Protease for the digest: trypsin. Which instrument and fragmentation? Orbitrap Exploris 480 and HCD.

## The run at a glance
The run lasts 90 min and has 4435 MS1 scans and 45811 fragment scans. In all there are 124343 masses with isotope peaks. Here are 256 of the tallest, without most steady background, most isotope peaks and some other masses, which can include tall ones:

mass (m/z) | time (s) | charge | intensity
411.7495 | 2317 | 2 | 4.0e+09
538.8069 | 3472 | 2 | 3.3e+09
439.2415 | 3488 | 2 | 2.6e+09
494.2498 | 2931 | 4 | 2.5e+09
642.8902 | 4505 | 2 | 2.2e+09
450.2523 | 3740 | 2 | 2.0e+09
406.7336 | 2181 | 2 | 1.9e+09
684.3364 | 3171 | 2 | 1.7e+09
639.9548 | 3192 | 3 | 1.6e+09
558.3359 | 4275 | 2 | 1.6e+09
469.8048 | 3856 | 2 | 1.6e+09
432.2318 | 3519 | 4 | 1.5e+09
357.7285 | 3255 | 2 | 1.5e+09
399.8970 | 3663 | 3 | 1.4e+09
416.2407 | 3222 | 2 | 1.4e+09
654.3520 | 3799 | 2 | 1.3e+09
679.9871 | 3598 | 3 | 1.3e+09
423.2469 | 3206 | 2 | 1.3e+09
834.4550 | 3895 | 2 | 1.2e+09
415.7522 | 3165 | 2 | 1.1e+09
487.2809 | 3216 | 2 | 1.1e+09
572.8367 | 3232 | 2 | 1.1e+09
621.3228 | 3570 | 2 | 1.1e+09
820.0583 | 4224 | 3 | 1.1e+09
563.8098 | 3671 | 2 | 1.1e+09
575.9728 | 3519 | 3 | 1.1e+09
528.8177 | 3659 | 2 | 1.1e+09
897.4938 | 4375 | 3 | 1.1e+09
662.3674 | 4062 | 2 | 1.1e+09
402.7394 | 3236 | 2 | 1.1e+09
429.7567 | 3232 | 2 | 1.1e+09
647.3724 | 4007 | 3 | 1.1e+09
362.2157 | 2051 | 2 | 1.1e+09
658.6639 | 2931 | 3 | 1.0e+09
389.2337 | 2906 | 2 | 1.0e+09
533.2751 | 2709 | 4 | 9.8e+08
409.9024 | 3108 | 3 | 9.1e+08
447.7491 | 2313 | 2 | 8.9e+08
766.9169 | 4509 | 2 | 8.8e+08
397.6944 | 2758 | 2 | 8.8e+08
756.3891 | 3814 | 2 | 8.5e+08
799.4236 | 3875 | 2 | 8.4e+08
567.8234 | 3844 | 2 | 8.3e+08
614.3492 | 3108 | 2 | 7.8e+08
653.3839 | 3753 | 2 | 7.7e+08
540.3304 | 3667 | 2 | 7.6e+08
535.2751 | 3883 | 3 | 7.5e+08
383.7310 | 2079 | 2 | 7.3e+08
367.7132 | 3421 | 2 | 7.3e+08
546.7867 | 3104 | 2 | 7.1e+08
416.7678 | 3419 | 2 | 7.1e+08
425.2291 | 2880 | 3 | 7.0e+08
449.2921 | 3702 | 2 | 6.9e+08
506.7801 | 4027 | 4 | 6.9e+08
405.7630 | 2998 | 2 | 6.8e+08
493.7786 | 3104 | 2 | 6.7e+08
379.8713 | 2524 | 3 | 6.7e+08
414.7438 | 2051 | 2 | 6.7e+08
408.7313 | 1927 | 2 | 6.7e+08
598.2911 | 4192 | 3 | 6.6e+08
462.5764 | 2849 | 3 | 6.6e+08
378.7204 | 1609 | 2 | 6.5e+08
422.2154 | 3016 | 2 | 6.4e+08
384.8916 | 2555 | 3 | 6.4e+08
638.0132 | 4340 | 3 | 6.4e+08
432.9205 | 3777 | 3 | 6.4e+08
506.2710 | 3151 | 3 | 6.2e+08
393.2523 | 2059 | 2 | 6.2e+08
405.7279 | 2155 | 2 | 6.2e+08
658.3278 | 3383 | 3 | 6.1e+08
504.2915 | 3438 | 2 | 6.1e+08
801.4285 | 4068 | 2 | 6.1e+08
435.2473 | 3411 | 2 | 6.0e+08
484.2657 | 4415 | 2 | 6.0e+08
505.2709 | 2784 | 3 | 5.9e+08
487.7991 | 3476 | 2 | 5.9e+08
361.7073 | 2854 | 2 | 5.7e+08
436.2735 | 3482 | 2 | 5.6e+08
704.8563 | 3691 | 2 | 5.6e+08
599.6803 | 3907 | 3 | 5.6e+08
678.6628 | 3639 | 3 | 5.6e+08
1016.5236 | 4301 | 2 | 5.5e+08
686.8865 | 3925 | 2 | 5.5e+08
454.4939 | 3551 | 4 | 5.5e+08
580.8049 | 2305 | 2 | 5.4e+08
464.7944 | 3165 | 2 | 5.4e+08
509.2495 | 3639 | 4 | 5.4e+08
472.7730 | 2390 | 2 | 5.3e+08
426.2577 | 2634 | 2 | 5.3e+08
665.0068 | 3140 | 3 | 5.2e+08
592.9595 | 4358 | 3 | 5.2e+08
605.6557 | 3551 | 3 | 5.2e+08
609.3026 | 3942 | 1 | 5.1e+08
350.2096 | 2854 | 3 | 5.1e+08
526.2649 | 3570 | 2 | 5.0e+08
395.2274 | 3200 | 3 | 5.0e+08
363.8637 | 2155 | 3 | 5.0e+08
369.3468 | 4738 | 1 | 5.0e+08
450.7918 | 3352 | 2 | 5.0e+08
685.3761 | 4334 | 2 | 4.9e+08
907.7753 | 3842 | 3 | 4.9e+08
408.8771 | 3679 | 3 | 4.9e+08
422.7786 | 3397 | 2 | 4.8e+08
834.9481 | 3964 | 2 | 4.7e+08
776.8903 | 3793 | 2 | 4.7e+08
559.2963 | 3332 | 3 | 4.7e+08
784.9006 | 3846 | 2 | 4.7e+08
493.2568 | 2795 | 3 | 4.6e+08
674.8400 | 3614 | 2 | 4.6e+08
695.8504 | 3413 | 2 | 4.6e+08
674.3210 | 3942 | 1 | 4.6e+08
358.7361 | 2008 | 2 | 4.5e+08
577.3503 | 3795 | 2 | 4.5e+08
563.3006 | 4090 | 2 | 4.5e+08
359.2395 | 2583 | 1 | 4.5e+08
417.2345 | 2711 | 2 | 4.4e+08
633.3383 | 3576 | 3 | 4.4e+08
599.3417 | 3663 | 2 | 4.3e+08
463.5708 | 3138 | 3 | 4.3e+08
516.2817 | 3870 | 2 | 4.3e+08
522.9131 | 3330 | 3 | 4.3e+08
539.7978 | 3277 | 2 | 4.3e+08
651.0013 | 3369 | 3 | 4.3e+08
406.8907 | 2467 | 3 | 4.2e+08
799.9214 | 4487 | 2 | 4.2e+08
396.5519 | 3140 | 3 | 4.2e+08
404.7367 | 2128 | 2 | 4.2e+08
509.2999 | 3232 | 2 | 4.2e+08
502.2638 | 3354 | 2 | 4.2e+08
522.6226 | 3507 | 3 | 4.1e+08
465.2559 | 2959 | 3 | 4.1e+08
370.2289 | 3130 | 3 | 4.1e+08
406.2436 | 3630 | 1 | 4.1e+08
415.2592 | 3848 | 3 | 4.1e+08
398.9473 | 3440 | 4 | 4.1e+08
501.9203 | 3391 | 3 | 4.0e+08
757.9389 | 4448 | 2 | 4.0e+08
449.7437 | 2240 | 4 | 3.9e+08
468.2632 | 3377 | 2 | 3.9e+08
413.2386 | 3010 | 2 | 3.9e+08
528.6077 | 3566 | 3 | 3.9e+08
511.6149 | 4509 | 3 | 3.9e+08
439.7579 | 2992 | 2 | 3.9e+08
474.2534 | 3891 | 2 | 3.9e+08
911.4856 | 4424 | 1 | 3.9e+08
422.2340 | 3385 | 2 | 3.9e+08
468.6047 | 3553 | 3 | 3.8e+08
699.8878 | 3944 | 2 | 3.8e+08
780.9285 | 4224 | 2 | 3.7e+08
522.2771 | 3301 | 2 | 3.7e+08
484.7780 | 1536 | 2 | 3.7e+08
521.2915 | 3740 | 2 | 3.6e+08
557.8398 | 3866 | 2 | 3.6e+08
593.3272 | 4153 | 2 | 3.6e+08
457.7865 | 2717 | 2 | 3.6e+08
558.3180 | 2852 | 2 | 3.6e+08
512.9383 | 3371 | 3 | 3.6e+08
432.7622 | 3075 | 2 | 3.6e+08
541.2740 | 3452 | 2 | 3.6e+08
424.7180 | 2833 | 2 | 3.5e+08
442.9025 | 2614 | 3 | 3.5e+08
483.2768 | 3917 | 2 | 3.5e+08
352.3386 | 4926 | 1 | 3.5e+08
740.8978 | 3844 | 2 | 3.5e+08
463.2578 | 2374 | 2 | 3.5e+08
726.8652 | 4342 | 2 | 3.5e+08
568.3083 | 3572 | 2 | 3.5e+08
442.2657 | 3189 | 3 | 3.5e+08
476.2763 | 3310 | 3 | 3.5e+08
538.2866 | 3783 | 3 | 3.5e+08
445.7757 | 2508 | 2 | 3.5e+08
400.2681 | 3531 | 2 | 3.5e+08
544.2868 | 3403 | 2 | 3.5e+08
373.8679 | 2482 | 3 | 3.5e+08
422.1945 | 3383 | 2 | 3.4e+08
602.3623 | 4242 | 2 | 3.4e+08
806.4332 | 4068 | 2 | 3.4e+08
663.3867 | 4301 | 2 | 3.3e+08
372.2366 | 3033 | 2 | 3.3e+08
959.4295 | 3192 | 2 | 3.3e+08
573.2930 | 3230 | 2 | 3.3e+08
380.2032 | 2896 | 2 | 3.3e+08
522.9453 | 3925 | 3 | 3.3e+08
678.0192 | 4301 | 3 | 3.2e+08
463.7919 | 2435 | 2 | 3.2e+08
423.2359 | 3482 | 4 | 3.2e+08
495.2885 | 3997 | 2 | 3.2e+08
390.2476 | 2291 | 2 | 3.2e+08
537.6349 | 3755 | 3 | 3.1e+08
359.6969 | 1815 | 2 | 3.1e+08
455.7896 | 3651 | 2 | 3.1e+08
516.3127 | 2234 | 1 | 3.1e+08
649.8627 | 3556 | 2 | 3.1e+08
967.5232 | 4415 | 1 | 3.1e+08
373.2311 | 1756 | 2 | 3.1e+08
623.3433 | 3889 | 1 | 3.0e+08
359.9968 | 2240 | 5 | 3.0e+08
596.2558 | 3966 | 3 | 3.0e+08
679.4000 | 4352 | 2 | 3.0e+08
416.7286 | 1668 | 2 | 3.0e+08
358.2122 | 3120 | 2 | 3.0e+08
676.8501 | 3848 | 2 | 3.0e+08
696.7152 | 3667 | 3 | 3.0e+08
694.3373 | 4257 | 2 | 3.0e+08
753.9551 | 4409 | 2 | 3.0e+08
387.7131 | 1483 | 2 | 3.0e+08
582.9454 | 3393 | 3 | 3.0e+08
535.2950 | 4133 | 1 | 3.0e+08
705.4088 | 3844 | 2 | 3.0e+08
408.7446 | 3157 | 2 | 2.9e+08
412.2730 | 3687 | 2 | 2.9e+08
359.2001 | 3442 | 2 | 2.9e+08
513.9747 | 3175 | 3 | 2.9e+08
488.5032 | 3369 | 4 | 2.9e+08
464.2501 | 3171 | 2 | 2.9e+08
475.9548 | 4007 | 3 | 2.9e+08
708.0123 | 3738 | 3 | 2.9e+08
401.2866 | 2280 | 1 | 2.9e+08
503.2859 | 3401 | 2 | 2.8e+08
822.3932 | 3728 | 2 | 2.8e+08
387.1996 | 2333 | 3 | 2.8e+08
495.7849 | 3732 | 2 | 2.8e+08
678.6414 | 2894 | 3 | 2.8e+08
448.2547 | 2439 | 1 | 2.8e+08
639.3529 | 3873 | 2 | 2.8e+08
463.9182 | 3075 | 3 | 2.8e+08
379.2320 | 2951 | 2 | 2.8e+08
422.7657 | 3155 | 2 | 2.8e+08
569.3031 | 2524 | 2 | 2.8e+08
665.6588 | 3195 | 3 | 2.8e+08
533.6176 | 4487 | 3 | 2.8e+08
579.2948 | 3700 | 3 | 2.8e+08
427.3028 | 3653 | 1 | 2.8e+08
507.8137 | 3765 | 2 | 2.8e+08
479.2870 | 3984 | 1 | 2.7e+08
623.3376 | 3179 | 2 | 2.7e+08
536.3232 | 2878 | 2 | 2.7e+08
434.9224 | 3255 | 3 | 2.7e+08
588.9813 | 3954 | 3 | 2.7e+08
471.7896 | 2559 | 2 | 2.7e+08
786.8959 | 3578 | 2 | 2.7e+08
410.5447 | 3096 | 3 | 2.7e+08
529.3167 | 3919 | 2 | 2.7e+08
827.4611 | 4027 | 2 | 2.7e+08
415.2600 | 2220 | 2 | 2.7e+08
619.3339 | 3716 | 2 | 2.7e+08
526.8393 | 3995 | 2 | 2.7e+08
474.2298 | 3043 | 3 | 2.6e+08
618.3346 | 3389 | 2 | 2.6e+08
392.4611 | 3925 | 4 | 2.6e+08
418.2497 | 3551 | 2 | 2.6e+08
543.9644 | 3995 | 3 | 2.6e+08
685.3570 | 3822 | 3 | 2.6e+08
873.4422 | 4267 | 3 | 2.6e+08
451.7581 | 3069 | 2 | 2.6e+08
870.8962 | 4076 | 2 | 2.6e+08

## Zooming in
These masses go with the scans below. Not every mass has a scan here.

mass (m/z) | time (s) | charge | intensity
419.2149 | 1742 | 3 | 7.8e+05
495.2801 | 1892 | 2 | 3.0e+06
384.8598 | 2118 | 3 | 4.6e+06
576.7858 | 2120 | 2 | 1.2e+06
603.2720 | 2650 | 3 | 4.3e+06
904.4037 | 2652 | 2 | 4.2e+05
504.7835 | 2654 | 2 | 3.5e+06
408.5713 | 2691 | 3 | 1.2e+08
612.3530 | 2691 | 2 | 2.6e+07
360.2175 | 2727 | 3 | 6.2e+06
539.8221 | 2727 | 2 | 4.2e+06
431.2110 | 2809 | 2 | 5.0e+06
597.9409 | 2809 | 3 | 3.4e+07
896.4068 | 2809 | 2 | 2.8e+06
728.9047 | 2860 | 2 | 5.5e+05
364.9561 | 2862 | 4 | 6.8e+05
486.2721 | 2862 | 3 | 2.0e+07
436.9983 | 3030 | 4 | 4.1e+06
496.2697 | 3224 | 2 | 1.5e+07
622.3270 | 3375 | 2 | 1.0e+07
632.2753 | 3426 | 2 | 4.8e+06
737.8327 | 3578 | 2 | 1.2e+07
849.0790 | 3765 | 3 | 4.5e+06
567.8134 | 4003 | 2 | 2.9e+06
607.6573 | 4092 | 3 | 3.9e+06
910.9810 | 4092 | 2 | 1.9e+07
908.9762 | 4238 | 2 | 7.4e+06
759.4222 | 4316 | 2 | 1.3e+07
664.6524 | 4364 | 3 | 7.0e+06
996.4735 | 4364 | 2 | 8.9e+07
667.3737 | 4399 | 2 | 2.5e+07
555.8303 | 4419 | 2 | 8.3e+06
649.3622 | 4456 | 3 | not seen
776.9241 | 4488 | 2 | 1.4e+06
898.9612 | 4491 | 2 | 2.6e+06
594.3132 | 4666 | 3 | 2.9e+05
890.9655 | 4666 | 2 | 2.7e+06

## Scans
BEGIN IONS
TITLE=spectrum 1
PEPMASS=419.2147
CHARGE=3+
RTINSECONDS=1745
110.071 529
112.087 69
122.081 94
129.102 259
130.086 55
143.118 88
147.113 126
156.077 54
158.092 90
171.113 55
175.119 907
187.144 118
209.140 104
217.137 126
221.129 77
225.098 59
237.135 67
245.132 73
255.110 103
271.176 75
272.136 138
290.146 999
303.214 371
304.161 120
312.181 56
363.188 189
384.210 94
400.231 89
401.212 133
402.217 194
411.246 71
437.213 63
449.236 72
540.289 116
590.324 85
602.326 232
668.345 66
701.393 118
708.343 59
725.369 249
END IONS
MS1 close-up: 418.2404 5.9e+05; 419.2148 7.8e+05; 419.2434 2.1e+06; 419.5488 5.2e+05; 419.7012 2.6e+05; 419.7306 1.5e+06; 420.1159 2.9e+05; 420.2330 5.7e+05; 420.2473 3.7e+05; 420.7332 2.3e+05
Best match: HEAVQELHHR 50%
Interpreted peaks:
110.07	imm(H)
112.09	imm(R-NH3)
158.09	y1-NH3
175.12	y1
312.18	y2
401.21	y6-H2O++
437.21	b4
449.24	y3

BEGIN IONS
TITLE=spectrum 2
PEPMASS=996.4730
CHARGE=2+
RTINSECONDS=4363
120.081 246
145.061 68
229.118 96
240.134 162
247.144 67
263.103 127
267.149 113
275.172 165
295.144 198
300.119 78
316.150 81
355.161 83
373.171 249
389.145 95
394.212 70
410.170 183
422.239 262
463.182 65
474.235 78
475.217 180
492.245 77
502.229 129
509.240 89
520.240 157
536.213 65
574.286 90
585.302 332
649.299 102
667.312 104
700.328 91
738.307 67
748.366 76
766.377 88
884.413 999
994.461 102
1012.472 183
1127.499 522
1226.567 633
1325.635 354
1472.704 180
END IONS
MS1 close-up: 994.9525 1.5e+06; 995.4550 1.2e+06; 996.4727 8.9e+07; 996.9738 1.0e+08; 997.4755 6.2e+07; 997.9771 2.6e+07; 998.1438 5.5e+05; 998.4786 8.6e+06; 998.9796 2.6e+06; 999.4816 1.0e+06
Best match: GSLDFFVVDQPSDYFGAK 99%
Interpreted peaks:
120.08	imm(F)
145.06	b2
229.12	int(LD)
240.13	b3-H2O
247.14	int(FV)
263.10	int(DF)
267.15	int(FF-CO)
275.17	y3
295.14	int(FF)
300.12	int(PSD)
316.15	int(SLD)
355.16	b4-H2O
373.17	b4
394.21	int(FFV)
410.17	int(DFF)
422.24	y4
463.18	int(PSDY)
492.25	a5
502.23	b5-H2O
509.24	int(DFFV)
520.24	b5
585.30	y5
649.30	b6-H2O
667.31	b6
700.33	y6
748.37	b7-H2O
766.38	b7
884.41	y8
994.46	y9-H2O
1012.47	y9
1127.50	y10
1226.57	y11
1325.64	y12
1472.70	y13

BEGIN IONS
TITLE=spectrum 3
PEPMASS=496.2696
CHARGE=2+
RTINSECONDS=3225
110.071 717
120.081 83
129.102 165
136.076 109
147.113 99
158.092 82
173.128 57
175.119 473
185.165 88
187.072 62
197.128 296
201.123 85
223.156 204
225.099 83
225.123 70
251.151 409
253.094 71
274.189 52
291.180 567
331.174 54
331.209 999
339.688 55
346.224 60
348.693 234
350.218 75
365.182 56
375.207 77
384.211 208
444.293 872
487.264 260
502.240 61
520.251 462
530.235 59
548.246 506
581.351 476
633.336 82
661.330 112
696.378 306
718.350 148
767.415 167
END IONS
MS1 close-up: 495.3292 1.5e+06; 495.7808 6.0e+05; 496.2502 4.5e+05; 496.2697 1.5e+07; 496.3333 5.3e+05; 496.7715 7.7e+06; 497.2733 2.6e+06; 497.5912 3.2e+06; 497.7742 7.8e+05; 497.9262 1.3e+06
Best match: [Gln->pyro-Glu]-QLADHLGVR 99%
Interpreted peaks:
110.07	imm(H)
158.09	y1-NH3
175.12	y1
187.07	int(AD)
197.13	a2
223.16	int(HL-CO)
225.10	int(DH-CO)
225.12	b2
251.15	int(HL)
253.09	int(DH)
274.19	y2
291.18	y5++
331.21	y3
339.69	y6-H2O++
348.69	y6++
375.21	y7-H2O++
384.21	y7++
444.29	y4
487.26	prec-H2O++
520.25	a5
530.24	b5-H2O
548.25	b5
581.35	y5
633.34	a6
661.33	b6
696.38	y6
718.35	b7
767.42	y7

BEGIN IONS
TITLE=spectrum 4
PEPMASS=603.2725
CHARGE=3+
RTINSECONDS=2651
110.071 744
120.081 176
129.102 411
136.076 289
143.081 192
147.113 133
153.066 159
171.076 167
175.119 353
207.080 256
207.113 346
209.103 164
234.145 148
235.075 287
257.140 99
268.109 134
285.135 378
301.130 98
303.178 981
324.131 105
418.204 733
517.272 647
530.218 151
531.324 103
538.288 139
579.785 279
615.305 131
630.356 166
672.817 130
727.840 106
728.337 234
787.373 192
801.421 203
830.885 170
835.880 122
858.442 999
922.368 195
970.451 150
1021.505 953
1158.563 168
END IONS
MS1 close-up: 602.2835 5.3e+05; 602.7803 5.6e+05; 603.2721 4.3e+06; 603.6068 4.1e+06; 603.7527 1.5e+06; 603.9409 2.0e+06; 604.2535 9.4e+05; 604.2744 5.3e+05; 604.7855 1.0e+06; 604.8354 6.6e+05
Best match: M[Oxidation]STQDAHYGGNLVDGAR 99%
Interpreted peaks:
110.07	imm(H)
136.08	imm(Y)
171.08	b2-CH4SO
175.12	y1
207.08	a2
209.10	int(AH)
235.08	b2
301.13	int(HY)
303.18	y3
324.13	int(DAH)
418.20	y4
517.27	y5
579.79	y11++
615.31	y12++
630.36	y6
672.82	y13++
727.84	y14-H2O++
728.34	y14-NH3++
787.37	y15++
801.42	y8
830.89	y16++
858.44	y9
1021.51	y10
1158.56	y11

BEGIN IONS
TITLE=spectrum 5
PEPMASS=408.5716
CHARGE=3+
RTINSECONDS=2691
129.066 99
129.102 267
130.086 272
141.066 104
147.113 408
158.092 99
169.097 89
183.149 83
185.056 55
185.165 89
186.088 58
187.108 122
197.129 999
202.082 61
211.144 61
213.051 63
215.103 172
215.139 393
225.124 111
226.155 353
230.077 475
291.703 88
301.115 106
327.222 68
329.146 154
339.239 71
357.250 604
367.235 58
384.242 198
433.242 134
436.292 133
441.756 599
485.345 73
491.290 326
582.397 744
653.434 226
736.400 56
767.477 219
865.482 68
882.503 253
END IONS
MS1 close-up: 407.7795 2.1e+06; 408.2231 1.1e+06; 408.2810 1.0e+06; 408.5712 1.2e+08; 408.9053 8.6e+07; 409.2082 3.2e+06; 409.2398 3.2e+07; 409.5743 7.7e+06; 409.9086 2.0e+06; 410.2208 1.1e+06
Best match: ELVDNAPKPIK 99%
Interpreted peaks:
129.10	y1-H2O
130.09	y1-NH3
147.11	y1
158.09	int(NA-CO)
169.10	int(AP)
183.15	int(PI-CO)
186.09	int(NA)
187.11	int(VD-CO)
202.08	int(DN-CO)
211.14	int(PI)
215.10	int(VD)
215.14	a2
225.12	b2-H2O
226.16	int(PK)
230.08	int(DN)
291.70	y5++
301.12	int(DNA)
327.22	y6++
329.15	int(VDN)
339.24	y3-H2O
357.25	y3
384.24	y7++
433.24	y8-NH3++
436.29	int(PKPI)
441.76	y8++
485.35	y4
491.29	y9++
582.40	y5
653.43	y6
767.48	y7
865.48	y8-NH3
882.50	y8

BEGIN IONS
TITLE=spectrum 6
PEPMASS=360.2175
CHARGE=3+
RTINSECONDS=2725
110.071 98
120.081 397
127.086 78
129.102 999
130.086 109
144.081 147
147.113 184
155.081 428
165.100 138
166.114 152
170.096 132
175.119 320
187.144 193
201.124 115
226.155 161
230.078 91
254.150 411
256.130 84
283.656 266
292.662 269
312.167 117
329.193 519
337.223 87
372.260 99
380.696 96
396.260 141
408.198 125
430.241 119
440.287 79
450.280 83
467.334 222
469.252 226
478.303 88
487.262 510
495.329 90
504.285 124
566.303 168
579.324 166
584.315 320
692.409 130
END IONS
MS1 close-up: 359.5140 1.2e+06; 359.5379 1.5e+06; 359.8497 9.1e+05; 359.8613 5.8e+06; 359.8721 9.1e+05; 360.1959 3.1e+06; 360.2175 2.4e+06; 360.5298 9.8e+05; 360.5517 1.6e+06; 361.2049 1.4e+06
Best match: KIPGVPGTPGR 99%
Interpreted peaks:
165.10	y3++
175.12	y1
254.15	int(PGV)
256.13	int(PGT)
283.66	y6-H2O++
292.66	y6++
312.17	y3-NH3
329.19	y3
396.26	b4
430.24	y4
467.33	a5
469.25	y5-H2O
478.30	b5-NH3
487.26	y5
495.33	b5
566.30	y6-H2O
584.32	y6

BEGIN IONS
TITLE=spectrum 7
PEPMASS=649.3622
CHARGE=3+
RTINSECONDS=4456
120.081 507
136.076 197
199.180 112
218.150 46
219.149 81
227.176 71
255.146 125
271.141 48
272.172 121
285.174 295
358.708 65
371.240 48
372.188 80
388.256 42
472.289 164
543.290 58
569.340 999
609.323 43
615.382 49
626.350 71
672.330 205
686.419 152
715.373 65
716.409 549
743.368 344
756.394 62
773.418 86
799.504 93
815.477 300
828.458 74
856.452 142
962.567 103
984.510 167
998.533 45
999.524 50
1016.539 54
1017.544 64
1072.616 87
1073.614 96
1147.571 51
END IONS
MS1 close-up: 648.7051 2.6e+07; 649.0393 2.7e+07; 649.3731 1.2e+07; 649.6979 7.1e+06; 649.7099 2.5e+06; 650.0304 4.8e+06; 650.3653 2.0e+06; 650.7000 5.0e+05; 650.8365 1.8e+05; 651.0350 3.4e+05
Best match: RGDTLEALQYLANLAVAK 99%
Interpreted peaks:
136.08	imm(Y)
218.15	y2
372.19	b7++
388.26	y4
543.29	b5
615.38	y6
672.33	b6
686.42	y7
715.37	a7
743.37	b7
799.50	y8
828.46	a8
856.45	b8
962.57	y9
984.51	b9
1147.57	b10
Probable co-eluting peptide: LLENGVFVSGIVFPTVPR, charge 3, m/z 648.70; its peaks: b2 227.18, y2 272.17, y3 371.24, y4 472.29, y5 569.34, b6 626.35, y6 716.41, b7 773.42, y7 815.48, b10 1016.54, y10 1072.62

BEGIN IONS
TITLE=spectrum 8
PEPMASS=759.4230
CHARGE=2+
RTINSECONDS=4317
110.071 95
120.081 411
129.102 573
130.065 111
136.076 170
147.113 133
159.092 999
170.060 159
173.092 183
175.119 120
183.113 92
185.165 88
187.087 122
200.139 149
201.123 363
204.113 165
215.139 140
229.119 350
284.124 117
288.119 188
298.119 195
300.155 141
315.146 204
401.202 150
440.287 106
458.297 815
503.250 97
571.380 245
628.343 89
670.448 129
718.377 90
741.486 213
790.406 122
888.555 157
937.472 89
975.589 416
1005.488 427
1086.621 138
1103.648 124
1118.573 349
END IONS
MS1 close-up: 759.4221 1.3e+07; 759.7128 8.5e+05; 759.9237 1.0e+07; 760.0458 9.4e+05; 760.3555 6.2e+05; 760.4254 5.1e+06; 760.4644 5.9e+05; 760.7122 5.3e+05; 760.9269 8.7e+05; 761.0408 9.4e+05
Best match: EVWQSFAVLPTIK 99%
Interpreted peaks:
120.08	imm(F)
129.10	y1-H2O
147.11	y1
159.09	imm(W)
201.12	a2
215.14	int(TI)
229.12	b2
315.15	int(WQ)
440.29	y4-H2O
458.30	y4
571.38	y5
670.45	y6
741.49	y7
888.56	y8
975.59	y9
1086.62	y10-NH3
1103.65	y10

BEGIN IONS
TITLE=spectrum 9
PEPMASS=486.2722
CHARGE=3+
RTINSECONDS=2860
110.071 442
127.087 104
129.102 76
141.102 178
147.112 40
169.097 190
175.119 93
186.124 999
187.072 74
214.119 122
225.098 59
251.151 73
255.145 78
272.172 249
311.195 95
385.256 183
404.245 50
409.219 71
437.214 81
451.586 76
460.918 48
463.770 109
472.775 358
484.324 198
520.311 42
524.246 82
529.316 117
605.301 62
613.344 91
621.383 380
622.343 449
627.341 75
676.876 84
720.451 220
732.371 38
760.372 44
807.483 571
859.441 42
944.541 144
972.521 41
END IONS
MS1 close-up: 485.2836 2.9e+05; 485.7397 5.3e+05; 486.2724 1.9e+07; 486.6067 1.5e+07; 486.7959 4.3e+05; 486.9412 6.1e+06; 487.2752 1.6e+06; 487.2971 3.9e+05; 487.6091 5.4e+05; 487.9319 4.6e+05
Best match: NVGELHSVHVIPR 99%
Interpreted peaks:
110.07	imm(H)
175.12	y1
186.12	a2
187.07	int(GE)
214.12	b2
225.10	int(HS)
251.15	int(LH)
255.15	y2-NH3
272.17	y2
311.20	y5++
385.26	y3
404.25	y7++
437.21	int(GELH)
463.77	y8-H2O++
472.78	y8++
484.32	y4
520.31	y9-H2O++
529.32	y9++
613.34	y11-H2O++
621.38	y5
622.34	y11++
720.45	y6
807.48	y7
944.54	y8

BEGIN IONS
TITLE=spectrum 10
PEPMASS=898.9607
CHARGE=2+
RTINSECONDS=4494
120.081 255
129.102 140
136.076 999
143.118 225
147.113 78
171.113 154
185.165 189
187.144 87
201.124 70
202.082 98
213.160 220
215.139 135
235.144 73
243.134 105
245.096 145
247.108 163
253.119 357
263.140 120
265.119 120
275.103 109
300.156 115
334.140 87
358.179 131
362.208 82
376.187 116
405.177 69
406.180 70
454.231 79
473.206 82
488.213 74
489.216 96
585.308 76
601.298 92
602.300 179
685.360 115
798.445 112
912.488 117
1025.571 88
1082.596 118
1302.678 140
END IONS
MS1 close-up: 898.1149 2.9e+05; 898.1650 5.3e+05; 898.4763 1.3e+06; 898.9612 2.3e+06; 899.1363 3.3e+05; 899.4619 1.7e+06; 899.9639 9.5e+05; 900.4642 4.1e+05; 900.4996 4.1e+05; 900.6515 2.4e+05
Best match: IVIDPM[Oxidation]IGGLGYGIEYA 98%
Interpreted peaks:
136.08	imm(Y)
143.12	int(IG-CO)
171.11	int(IG)
185.17	a2
213.16	b2
215.14	int(IE-CO)
243.13	int(IE)
245.10	int(PM[Oxidation])
253.12	y2
300.16	int(GIE)
358.18	int(PM[Oxidation]I)
473.21	int(IDPM[Oxidation])
585.31	int(PM[Oxidation]IGGL)
685.36	b6
798.45	b7
912.49	b9
1025.57	b10
1082.60	b11
1302.68	b13

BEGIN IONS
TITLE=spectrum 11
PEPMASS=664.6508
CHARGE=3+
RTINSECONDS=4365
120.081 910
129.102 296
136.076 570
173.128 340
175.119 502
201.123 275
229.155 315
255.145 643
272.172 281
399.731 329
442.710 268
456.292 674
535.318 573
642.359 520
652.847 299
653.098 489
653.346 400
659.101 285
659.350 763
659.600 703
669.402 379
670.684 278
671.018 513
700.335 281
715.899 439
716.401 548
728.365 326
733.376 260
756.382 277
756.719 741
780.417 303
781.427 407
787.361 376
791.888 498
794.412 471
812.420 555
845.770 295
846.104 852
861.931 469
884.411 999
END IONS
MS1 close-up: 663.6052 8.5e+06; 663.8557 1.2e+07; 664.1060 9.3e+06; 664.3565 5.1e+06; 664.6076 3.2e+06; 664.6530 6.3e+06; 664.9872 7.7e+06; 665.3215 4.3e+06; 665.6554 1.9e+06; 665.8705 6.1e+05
Best match: GSLDFFVVDQPSDYFGAK 60%
Interpreted peaks:
120.08	imm(F)
129.10	y1-H2O
136.08	imm(Y)
201.12	y2-NH3
442.71	y8++
700.34	y6
787.36	y7
884.41	y8

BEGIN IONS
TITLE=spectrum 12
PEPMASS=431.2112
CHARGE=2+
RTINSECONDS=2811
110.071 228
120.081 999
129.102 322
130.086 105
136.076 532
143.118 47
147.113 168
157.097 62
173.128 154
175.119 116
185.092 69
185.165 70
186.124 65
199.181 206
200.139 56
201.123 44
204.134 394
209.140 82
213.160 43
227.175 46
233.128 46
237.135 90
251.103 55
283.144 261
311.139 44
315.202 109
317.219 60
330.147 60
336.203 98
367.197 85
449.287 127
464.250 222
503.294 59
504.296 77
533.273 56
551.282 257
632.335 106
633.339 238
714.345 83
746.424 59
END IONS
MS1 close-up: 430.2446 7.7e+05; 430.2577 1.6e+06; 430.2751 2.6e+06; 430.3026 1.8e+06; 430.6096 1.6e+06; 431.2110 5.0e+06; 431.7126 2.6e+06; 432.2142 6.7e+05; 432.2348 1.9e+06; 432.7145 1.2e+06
Best match: FYSPYGK 98%
Interpreted peaks:
120.08	imm(F)
129.10	y1-H2O
130.09	y1-NH3
136.08	imm(Y)
147.11	y1
157.10	int(SP-CO)
185.09	int(SP)
186.12	y2-H2O
204.13	y2
251.10	int(YS)
283.14	a2
311.14	b2
367.20	y3
464.25	y4
533.27	y5-H2O
551.28	y5
714.35	y6

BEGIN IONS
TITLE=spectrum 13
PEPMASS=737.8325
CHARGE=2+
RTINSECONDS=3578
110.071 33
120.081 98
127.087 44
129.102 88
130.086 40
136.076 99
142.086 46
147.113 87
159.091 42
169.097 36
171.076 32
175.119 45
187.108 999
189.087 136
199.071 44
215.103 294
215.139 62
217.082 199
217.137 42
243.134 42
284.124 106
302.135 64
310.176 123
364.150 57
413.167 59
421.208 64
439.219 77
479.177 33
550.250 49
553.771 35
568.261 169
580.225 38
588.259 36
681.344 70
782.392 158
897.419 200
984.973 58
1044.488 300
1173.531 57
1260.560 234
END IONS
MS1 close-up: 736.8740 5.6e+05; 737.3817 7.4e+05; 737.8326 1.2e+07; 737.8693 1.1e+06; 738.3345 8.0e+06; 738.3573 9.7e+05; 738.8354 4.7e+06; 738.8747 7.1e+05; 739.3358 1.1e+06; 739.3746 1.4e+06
Best match: DVSEFDTIEEYK 99%
Interpreted peaks:
120.08	imm(F)
129.10	y1-H2O
130.09	y1-NH3
136.08	imm(Y)
147.11	y1
187.11	a2
189.09	int(SE-CO)
199.07	int(SE-H2O)
215.10	b2
215.14	int(TI)
217.08	int(SE)
243.13	int(IE)
284.12	b3-H2O
302.14	b3
310.18	y2
364.15	int(SEF)
413.17	b4-H2O
421.21	y3-H2O
439.22	y3
479.18	int(SEFD)
550.25	y4-H2O
568.26	y4
681.34	y5
782.39	y6
897.42	y7
1044.49	y8
1173.53	y9
1260.56	y10

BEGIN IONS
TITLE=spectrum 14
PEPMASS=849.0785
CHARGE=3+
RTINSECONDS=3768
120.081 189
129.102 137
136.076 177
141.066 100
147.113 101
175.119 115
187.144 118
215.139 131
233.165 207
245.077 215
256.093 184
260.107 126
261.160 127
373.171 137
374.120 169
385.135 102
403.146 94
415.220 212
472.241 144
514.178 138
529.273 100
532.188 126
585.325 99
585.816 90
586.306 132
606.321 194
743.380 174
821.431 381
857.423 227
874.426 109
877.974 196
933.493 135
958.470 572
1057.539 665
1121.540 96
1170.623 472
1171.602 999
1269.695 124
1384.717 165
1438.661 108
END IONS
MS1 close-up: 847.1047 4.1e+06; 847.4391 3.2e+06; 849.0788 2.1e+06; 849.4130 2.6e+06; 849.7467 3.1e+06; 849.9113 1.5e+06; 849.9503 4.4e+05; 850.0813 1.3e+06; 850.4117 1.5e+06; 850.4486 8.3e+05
Best match: GTDEEMQIGSLDVIVTNHSTGVSR 99%
Interpreted peaks:
141.07	b2-H2O
175.12	y1
245.08	int(DE)
256.09	b3-H2O
260.11	int(MQ)
373.17	int(GSLD)
374.12	int(DEE)
385.14	b4-H2O
403.15	b4
415.22	int(SLDV)
514.18	b5-H2O
529.27	y10++
532.19	b5
585.82	y11++
606.32	y6
743.38	y7
821.43	y16++
857.42	y8
877.97	y17++
933.49	y18-NH3++
958.47	y9
1057.54	y10
1170.62	y11
1269.70	y12
1384.72	y13

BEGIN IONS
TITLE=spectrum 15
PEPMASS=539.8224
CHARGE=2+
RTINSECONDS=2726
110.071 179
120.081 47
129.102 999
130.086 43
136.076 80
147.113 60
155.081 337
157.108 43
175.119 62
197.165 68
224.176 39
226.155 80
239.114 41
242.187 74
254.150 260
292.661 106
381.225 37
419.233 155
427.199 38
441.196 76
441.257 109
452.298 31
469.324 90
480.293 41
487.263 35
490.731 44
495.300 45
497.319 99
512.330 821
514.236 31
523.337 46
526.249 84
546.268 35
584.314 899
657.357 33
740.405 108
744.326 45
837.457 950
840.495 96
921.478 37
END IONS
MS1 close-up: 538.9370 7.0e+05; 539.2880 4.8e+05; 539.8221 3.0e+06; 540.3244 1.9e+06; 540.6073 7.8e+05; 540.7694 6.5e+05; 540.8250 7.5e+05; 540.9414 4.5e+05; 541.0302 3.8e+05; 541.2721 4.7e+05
Same neutral mass as scan 6, in a different charge state and at about the same time. Shared peaks include that scan's y1, y5, y6 and y6++.
Best match: KIPGVPGTPGR 99%
Interpreted peaks:
157.11	y1-H2O
175.12	y1
224.18	b2-H2O
242.19	b2
254.15	int(PGV)
292.66	y6++
419.23	y9++
487.26	y5
584.31	y6
740.41	y8
837.46	y9

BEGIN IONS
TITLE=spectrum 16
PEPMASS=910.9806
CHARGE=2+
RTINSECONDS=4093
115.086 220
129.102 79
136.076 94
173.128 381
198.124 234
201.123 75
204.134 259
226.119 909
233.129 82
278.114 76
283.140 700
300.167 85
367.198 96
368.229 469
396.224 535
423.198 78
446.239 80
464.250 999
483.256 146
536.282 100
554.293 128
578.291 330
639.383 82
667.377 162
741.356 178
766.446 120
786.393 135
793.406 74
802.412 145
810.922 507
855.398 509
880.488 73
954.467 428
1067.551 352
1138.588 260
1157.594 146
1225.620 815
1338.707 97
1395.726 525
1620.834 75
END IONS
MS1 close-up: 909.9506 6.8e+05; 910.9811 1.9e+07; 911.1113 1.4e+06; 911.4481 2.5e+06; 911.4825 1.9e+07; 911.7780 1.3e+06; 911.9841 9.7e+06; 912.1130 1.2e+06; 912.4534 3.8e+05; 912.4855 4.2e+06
Best match: SIPQGISALVNYNPYGK 99%
Interpreted peaks:
129.10	y1-H2O
136.08	imm(Y)
173.13	a2
198.12	int(PQ-CO)
201.12	b2
204.13	y2
226.12	int(PQ)
278.11	int(NY)
283.14	int(PQG)
367.20	y3
396.22	int(IPQG)
446.24	y4-H2O
464.25	y4
483.26	b5
554.29	int(PQGISA)
578.29	y5
741.36	y6
802.41	y15-NH3++
810.92	y15++
855.40	y7
954.47	y8
1067.55	y9
1138.59	y10
1225.62	y11
1338.71	y12
1395.73	y13
1620.83	y15

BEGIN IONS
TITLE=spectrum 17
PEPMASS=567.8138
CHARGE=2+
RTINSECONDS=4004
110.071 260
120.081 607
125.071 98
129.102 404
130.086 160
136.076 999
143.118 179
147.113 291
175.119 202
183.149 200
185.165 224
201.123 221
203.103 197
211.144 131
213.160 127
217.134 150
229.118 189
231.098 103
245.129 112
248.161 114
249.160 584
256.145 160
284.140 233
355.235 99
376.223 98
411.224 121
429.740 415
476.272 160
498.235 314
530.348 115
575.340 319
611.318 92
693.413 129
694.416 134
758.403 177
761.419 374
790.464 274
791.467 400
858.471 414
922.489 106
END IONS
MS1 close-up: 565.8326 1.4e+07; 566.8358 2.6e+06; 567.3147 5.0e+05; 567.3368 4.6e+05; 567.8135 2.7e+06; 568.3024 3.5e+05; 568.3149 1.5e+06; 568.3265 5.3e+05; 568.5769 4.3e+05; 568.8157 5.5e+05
Best match: YLPWVDITK 99%
Interpreted peaks:
129.10	y1-H2O
130.09	y1-NH3
136.08	imm(Y)
147.11	y1
248.16	y2
249.16	a2
429.74	y7++
476.27	y4
498.24	int(PWVD)
575.34	y5
611.32	int(PWVDI)
761.42	y6
858.47	y7

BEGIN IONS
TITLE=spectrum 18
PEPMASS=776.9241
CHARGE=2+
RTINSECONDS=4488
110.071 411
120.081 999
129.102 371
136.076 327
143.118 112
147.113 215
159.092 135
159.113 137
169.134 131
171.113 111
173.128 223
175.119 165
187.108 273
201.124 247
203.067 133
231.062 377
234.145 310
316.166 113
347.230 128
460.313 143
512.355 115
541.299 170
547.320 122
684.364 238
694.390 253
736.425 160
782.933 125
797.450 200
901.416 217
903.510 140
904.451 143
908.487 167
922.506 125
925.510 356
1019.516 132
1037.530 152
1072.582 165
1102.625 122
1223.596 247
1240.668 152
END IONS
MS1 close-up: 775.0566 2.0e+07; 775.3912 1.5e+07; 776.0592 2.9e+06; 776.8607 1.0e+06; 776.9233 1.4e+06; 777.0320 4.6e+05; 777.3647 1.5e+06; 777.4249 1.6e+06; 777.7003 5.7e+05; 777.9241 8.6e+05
Best match: RELDGLIQFVSIY 60%
Interpreted peaks:
120.08	imm(F)
136.08	imm(Y)
684.36	b6
797.45	b7
908.49	b8-NH3
925.51	b8
1072.58	b9
1240.67	b11-H2O

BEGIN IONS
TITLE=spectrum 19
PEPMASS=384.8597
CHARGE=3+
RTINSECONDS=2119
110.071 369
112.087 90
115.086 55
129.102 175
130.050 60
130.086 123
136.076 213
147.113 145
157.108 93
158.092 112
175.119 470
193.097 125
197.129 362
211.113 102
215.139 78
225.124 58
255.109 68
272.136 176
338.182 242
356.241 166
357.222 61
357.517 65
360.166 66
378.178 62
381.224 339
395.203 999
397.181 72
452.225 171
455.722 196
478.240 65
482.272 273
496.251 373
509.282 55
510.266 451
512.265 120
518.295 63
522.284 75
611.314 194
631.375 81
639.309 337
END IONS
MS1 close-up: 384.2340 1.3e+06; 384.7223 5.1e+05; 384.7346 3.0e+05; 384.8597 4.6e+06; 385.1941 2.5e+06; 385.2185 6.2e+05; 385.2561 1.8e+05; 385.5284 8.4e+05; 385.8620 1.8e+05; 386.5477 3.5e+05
Best match: ELREETGYR 99%
Interpreted peaks:
112.09	imm(R-NH3)
136.08	imm(Y)
157.11	y1-H2O
158.09	y1-NH3
175.12	y1
215.14	a2
225.12	b2-H2O
338.18	y2
378.18	y3-NH3
381.22	b3-H2O
395.20	y3
455.72	y7++
478.24	y4-H2O
496.25	y4
510.27	b4-H2O
512.27	y8++
639.31	b5-H2O

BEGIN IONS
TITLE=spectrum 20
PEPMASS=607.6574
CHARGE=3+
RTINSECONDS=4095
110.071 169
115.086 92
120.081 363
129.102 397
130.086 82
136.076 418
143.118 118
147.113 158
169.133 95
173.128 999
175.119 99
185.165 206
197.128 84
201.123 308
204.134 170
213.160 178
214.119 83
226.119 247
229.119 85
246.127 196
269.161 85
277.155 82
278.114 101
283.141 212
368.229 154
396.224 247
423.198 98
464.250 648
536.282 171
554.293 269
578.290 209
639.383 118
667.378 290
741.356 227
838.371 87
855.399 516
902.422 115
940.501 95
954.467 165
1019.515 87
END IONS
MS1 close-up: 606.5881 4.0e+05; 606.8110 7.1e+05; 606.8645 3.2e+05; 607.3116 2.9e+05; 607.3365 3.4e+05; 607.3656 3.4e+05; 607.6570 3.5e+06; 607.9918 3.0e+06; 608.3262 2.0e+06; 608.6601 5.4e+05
The same neutral mass as scan 16, at another charge and at about the same time. The peaks in common include that scan's b2, y2, y4, y5, y6, y7 and y8.
Best match: SIPQGISALVNYNPYGK 99%
Interpreted peaks:
129.10	y1-H2O
130.09	y1-NH3
136.08	imm(Y)
147.11	y1
173.13	a2
185.17	int(LV-CO)
201.12	b2
204.13	y2
213.16	int(LV)
214.12	int(VN)
226.12	int(PQ)
278.11	int(NY)
283.14	int(PQG)
396.22	int(IPQG)
464.25	y4
554.29	int(PQGISA)
578.29	y5
741.36	y6
838.37	y7-NH3
855.40	y7
954.47	y8

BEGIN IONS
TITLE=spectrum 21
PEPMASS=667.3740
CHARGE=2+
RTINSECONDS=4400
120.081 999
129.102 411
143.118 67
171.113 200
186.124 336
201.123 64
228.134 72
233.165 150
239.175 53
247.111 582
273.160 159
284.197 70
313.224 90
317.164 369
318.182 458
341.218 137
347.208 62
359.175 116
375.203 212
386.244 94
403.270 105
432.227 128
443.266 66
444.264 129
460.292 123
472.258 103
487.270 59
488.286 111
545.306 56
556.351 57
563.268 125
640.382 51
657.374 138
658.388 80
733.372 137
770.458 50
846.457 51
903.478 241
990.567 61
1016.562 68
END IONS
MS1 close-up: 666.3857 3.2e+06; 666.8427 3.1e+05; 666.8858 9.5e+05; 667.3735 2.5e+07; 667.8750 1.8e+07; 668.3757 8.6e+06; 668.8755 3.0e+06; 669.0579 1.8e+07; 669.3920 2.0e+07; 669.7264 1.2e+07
Best match: IGFIGLGIMGKPM 99%
Interpreted peaks:
120.08	imm(F)
143.12	a2
171.11	b2
186.12	int(GK)
228.13	int(GLG)
247.11	y2
284.20	int(IGL)
317.16	int(MGK)
318.18	b3
341.22	int(IGLG)
359.18	int(GIMG)
375.20	y3
432.23	y4
460.29	a5
488.29	b5
563.27	y5
640.38	b7-H2O
658.39	b7
733.37	y7
846.46	y8
903.48	y9
1016.56	y10

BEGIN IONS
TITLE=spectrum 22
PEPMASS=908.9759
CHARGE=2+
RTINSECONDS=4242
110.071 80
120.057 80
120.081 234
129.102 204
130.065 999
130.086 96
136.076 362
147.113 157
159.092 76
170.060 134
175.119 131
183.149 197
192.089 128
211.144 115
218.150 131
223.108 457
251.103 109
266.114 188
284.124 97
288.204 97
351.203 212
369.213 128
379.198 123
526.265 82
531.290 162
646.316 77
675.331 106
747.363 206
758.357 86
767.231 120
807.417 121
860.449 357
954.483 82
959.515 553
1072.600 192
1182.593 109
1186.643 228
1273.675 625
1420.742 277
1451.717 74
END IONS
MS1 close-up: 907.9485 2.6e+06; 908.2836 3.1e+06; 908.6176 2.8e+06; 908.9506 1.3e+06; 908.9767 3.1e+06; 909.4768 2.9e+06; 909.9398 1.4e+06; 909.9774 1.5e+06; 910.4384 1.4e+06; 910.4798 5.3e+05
Best match: EGPLFSNIVLTDEINR 99%
Interpreted peaks:
120.08	imm(F)
175.12	y1
183.15	int(PL-CO)
211.14	int(PL)
266.11	b3-H2O
284.12	b3
379.20	b4-H2O
526.27	b5-H2O
531.29	y4
646.32	y5
747.36	y6
860.45	y7
959.52	y8
1072.60	y9
1186.64	y10
1273.68	y11
1420.74	y12

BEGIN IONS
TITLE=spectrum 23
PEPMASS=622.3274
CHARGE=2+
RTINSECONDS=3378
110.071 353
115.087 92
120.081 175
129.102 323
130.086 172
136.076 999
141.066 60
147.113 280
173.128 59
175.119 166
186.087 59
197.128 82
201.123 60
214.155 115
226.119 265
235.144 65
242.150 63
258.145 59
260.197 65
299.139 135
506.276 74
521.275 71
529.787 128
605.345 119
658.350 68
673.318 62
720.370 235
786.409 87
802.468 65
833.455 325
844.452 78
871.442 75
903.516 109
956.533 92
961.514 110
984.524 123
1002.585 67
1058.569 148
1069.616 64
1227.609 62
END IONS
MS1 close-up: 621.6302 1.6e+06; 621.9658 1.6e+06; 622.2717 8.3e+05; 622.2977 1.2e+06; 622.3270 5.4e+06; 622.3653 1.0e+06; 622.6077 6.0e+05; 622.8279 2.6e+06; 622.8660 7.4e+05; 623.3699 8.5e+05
Best match: ANPQIDVMISR 99%
Interpreted peaks:
175.12	y1
186.09	b2
506.28	y4
521.28	y9-NH3++
529.79	y9++
605.35	y5
720.37	y6
833.46	y7
961.51	y8
1058.57	y9

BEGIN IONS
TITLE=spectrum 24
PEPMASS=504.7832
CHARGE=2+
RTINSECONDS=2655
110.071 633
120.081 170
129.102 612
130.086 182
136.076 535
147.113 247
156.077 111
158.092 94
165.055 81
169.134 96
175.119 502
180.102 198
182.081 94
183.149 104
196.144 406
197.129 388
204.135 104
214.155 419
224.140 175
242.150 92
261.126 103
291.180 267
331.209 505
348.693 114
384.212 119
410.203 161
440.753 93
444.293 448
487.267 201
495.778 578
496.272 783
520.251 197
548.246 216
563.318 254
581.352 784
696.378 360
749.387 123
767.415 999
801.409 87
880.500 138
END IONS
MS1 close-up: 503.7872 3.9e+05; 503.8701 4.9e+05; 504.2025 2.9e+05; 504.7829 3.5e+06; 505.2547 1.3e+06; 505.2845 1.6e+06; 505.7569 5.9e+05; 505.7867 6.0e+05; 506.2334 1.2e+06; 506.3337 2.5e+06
Compared with scan 3, this peptide measures about 17.03 Da heavier. Shared peaks include that scan's y3, y4, y5, y5++, y6, y6++, y7 and y7++. Moved by the same mass: scan 3's b2 to 242.15.
Best match: QLADHLGVR 99%
Interpreted peaks:
110.07	imm(H)
158.09	y1-NH3
175.12	y1
214.16	a2
224.14	b2-H2O
242.15	b2
291.18	y5++
331.21	y3
348.69	y6++
384.21	y7++
410.20	b4-H2O
440.75	y8++
444.29	y4
495.78	prec-H2O++
496.27	prec-NH3++
548.25	b5-NH3
581.35	y5
696.38	y6
767.42	y7
880.50	y8

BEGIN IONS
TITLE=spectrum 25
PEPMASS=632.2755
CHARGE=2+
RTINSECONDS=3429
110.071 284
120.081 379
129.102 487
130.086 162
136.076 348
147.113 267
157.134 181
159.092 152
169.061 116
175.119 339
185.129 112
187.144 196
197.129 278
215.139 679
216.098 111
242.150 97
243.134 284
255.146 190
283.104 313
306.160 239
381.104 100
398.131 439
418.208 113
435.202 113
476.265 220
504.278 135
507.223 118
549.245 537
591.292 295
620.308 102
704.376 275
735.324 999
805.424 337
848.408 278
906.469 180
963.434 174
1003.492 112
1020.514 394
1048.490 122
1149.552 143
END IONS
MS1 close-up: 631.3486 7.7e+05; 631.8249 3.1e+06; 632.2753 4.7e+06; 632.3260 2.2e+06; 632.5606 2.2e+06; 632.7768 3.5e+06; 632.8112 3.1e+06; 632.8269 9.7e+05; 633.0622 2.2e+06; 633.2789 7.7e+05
Best match: EGNDLWNEMR 99%
Interpreted peaks:
159.09	imm(W)
169.06	b2-H2O
175.12	y1
283.10	b3-H2O
306.16	y2
398.13	b4-H2O
435.20	y3
549.25	y4
735.32	y5
848.41	y6
963.43	y7
Probable co-eluting peptide: LENTTIDMLGR, charge 2, m/z 631.82; its peaks: b2 243.13, y4 476.27, y5 591.29, y6 704.38, y7 805.42, y8 906.47, y9 1020.51, y10 1149.55

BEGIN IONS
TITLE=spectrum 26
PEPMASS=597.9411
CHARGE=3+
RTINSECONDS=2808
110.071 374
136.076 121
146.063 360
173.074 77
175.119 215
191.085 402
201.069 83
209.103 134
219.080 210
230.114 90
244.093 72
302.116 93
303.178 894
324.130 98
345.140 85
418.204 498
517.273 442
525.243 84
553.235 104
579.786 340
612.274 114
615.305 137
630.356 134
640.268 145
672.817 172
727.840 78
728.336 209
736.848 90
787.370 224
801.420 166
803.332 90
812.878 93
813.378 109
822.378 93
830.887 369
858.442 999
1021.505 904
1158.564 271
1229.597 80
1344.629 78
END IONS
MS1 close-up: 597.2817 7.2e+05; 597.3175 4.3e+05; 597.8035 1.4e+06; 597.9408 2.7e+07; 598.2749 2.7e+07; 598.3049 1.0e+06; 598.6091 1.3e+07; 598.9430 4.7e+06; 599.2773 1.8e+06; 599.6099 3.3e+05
Relative to scan 4, this peptide measures about 15.99 Da lighter. Shared peaks include scan 4's y9, y10, y11, y11++, y12++, y13++, y15++ and y16++. Shifted by that mass: scan 4's b2 to 219.08.
Best match: MSTQDAHYGGNLVDGAR 99%
Interpreted peaks:
110.07	imm(H)
136.08	imm(Y)
175.12	y1
191.09	a2
201.07	b2-H2O
209.10	int(AH)
219.08	b2
230.11	int(TQ)
244.09	int(QD)
302.12	b3-H2O
303.18	y3
324.13	int(DAH)
345.14	int(TQD)
418.20	y4
517.27	y5
579.79	y11++
615.31	y12++
630.36	y6
672.82	y13++
727.84	y14-H2O++
728.34	y14-NH3++
736.85	y14++
787.37	y15++
801.42	y8
822.38	y16-NH3++
830.89	y16++
858.44	y9
1021.51	y10
1158.56	y11
1229.60	y12
1344.63	y13

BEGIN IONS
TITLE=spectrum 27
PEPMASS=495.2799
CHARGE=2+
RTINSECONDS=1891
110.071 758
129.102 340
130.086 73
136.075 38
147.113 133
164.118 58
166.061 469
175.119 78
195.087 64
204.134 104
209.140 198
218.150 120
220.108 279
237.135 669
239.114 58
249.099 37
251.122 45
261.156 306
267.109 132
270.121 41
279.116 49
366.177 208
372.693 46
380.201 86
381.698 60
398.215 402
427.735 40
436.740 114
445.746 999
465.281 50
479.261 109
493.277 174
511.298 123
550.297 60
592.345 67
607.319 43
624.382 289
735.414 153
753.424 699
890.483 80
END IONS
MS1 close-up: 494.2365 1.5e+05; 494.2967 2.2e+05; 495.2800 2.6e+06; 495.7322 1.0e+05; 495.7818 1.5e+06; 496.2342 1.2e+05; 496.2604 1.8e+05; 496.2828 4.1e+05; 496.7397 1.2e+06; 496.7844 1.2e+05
Best match: VHELIHGGK 99%
Interpreted peaks:
110.07	imm(H)
129.10	y1-H2O
130.09	y1-NH3
147.11	y1
195.09	int(HG)
204.13	y2
209.14	a2
237.14	b2
239.11	int(HE-CO)
249.10	int(HE-H2O)
261.16	y3
267.11	int(HE)
366.18	b3
398.22	y4
436.74	y8-H2O++
445.75	y8++
479.26	b4
493.28	int(HELI)
511.30	y5
592.35	b5
624.38	y6
735.41	y7-H2O
753.42	y7
890.48	y8

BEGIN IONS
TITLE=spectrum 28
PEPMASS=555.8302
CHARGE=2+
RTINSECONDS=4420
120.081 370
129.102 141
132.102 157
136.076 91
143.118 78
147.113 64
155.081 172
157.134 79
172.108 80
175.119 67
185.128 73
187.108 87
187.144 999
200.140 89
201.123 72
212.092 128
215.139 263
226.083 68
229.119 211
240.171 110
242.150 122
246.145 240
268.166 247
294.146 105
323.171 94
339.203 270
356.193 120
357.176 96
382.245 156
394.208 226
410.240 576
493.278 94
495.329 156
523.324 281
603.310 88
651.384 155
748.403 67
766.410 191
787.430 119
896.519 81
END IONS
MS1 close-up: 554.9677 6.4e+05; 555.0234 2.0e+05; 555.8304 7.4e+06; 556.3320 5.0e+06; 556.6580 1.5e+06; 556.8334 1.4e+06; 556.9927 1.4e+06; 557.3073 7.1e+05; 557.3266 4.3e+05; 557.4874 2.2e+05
Best match: TLPGIAALQNI 65%
Interpreted peaks:
132.10	y1
187.14	a2
215.14	b2
229.12	y2-NH3
242.15	int(GIA)
246.15	y2
268.17	int(LPG)
339.20	int(PGIA)
356.19	y3-H2O
357.18	y3-NH3
410.24	int(PGIAA)
523.32	int(PGIAAL)
896.52	y9

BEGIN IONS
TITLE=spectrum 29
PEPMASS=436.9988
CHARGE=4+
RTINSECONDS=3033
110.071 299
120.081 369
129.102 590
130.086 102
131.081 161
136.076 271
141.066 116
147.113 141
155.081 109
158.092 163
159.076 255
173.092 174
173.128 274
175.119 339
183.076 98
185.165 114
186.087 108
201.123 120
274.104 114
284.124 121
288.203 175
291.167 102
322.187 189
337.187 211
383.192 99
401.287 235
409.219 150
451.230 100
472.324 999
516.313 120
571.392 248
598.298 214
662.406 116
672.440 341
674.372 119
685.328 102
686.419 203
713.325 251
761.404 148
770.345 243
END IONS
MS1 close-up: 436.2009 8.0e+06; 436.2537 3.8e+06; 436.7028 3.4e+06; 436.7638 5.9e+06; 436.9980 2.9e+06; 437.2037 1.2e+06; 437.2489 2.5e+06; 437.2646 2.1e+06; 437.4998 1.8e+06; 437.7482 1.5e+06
Best match: VKLENGHEILAHISGK 60%
Interpreted peaks:
110.07	imm(H)
129.10	y1-H2O
130.09	y1-NH3
147.11	y1
291.17	y3
761.40	b7-NH3

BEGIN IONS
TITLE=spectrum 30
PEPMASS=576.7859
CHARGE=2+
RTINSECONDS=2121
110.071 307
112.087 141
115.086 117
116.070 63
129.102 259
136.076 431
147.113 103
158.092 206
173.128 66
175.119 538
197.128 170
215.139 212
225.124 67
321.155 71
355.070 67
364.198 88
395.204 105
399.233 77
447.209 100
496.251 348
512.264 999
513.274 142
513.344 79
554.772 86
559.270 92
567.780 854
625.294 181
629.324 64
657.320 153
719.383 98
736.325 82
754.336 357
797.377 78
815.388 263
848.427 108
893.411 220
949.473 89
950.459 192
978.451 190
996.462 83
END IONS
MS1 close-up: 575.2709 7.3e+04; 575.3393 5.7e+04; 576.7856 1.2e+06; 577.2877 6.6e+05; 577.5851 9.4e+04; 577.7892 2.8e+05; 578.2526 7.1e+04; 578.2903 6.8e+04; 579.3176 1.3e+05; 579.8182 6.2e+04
The same neutral mass as scan 19, at another charge and at about the same time. The peaks in common include that scan's y1, y3, y4 and y8++.
Best match: ELREETGYR 99%
Interpreted peaks:
112.09	imm(R-NH3)
136.08	imm(Y)
158.09	y1-NH3
175.12	y1
215.14	a2
225.12	b2-H2O
321.16	y2-NH3
395.20	y3
399.23	b3
447.21	y7-NH3++
496.25	y4
512.26	y8++
567.78	prec-H2O++
625.29	y5
629.32	a5
657.32	b5
736.33	y6-H2O
754.34	y6
797.38	b7-H2O
815.39	b7
893.41	y7-NH3
950.46	a8
978.45	b8

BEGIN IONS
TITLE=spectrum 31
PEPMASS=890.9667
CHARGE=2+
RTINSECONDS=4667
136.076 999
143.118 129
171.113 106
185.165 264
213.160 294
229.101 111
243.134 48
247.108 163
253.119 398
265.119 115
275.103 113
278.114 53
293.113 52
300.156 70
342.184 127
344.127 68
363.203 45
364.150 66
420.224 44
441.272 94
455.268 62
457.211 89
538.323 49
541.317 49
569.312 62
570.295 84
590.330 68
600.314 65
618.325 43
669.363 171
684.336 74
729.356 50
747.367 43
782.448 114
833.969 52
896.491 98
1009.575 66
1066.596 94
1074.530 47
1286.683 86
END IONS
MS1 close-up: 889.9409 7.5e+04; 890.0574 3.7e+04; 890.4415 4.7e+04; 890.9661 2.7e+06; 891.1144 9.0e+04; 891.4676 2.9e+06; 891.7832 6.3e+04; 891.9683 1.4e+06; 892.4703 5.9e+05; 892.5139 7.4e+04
Compared with scan 10, this peptide measures about 15.99 Da lighter. Shared peaks include scan 10's b2 and y2. Moved by the same mass: scan 10's b6 to 669.36, b7 to 782.45, b9 to 896.49, b10 to 1009.58, b11 to 1066.60.
Best match: IVIDPMIGGLGYGIEYA 99%
Interpreted peaks:
136.08	imm(Y)
143.12	int(IG-CO)
171.11	int(IG)
185.17	a2
213.16	b2
229.10	int(PM)
243.13	int(IE)
253.12	y2
265.12	int(EY-CO)
275.10	int(EY-H2O)
278.11	int(GYG)
293.11	int(EY)
300.16	int(GIE)
342.18	int(PMI)
344.13	int(DPM)
364.15	y3-H2O
441.27	b4
457.21	int(IDPM)
538.32	b5
569.31	int(PMIGGL)
669.36	b6
782.45	b7
896.49	b9
1009.58	b10
1066.60	b11
1286.68	b13

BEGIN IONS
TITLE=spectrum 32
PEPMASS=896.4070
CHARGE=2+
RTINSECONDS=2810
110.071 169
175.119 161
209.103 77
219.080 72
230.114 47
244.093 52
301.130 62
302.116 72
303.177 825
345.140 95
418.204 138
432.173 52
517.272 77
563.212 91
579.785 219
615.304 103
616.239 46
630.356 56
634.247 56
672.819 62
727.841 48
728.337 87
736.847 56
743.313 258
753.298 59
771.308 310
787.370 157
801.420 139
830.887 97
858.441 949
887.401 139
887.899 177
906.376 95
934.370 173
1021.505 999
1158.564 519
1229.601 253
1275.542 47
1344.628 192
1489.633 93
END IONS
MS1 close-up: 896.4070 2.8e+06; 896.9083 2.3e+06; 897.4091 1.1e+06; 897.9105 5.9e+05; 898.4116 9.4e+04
The same neutral mass as scan 26, at another charge and at about the same time. Shared peaks include scan 26's y11++, y12, y12++, y13, y13++, y14++, y15++ and y16++.
Best match: MSTQDAHYGGNLVDGAR 99%
Interpreted peaks:
110.07	imm(H)
175.12	y1
209.10	int(AH)
219.08	b2
230.11	int(TQ)
244.09	int(QD)
301.13	int(HY)
302.12	b3-H2O
303.18	y3
345.14	int(TQD)
418.20	y4
432.17	int(STQD)
517.27	y5
563.21	b5
579.79	y11++
615.30	y12++
616.24	b6-H2O
630.36	y6
634.25	b6
672.82	y13++
727.84	y14-H2O++
728.34	y14-NH3++
736.85	y14++
743.31	a7
753.30	b7-H2O
771.31	b7
787.37	y15++
801.42	y8
830.89	y16++
858.44	y9
887.40	prec-H2O++
887.90	prec-NH3++
906.38	a8
934.37	b8
1021.51	y10
1158.56	y11
1229.60	y12
1275.54	b12
1344.63	y13
1489.63	b14

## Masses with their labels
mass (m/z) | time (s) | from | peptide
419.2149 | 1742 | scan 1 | HEAVQELHHR (uncertain)
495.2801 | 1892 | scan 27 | VHELIHGGK
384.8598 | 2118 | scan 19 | ELREETGYR
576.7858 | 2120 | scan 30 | ELREETGYR
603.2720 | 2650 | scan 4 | M[Oxidation]STQDAHYGGNLVDGAR
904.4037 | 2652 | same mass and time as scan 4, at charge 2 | M[Oxidation]STQDAHYGGNLVDGAR
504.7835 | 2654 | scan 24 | QLADHLGVR
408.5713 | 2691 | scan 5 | ELVDNAPKPIK
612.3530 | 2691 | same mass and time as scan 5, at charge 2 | ELVDNAPKPIK
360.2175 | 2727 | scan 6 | KIPGVPGTPGR
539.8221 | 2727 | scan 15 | KIPGVPGTPGR
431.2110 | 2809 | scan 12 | FYSPYGK
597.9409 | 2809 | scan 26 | MSTQDAHYGGNLVDGAR
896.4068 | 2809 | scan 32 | MSTQDAHYGGNLVDGAR
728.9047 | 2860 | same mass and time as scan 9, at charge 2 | NVGELHSVHVIPR
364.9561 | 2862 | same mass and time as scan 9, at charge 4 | NVGELHSVHVIPR
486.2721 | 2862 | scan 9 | NVGELHSVHVIPR
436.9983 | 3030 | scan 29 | VKLENGHEILAHISGK (uncertain)
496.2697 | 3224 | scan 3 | [Gln->pyro-Glu]-QLADHLGVR
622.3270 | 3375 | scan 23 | ANPQIDVMISR
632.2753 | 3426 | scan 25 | EGNDLWNEMR
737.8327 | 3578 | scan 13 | DVSEFDTIEEYK
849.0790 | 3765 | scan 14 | GTDEEMQIGSLDVIVTNHSTGVSR
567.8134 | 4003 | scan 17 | YLPWVDITK
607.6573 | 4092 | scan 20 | SIPQGISALVNYNPYGK
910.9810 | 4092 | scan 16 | SIPQGISALVNYNPYGK
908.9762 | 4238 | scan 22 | EGPLFSNIVLTDEINR
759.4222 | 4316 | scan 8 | EVWQSFAVLPTIK
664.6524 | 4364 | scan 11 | GSLDFFVVDQPSDYFGAK (uncertain)
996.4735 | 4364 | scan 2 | GSLDFFVVDQPSDYFGAK
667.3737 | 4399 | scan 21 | IGFIGLGIMGKPM
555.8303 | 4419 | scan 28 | TLPGIAALQNI (uncertain)
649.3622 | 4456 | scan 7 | RGDTLEALQYLANLAVAK
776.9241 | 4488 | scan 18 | RELDGLIQFVSIY (uncertain)
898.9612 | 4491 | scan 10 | IVIDPM[Oxidation]IGGLGYGIEYA
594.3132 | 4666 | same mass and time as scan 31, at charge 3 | IVIDPMIGGLGYGIEYA
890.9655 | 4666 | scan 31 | IVIDPMIGGLGYGIEYA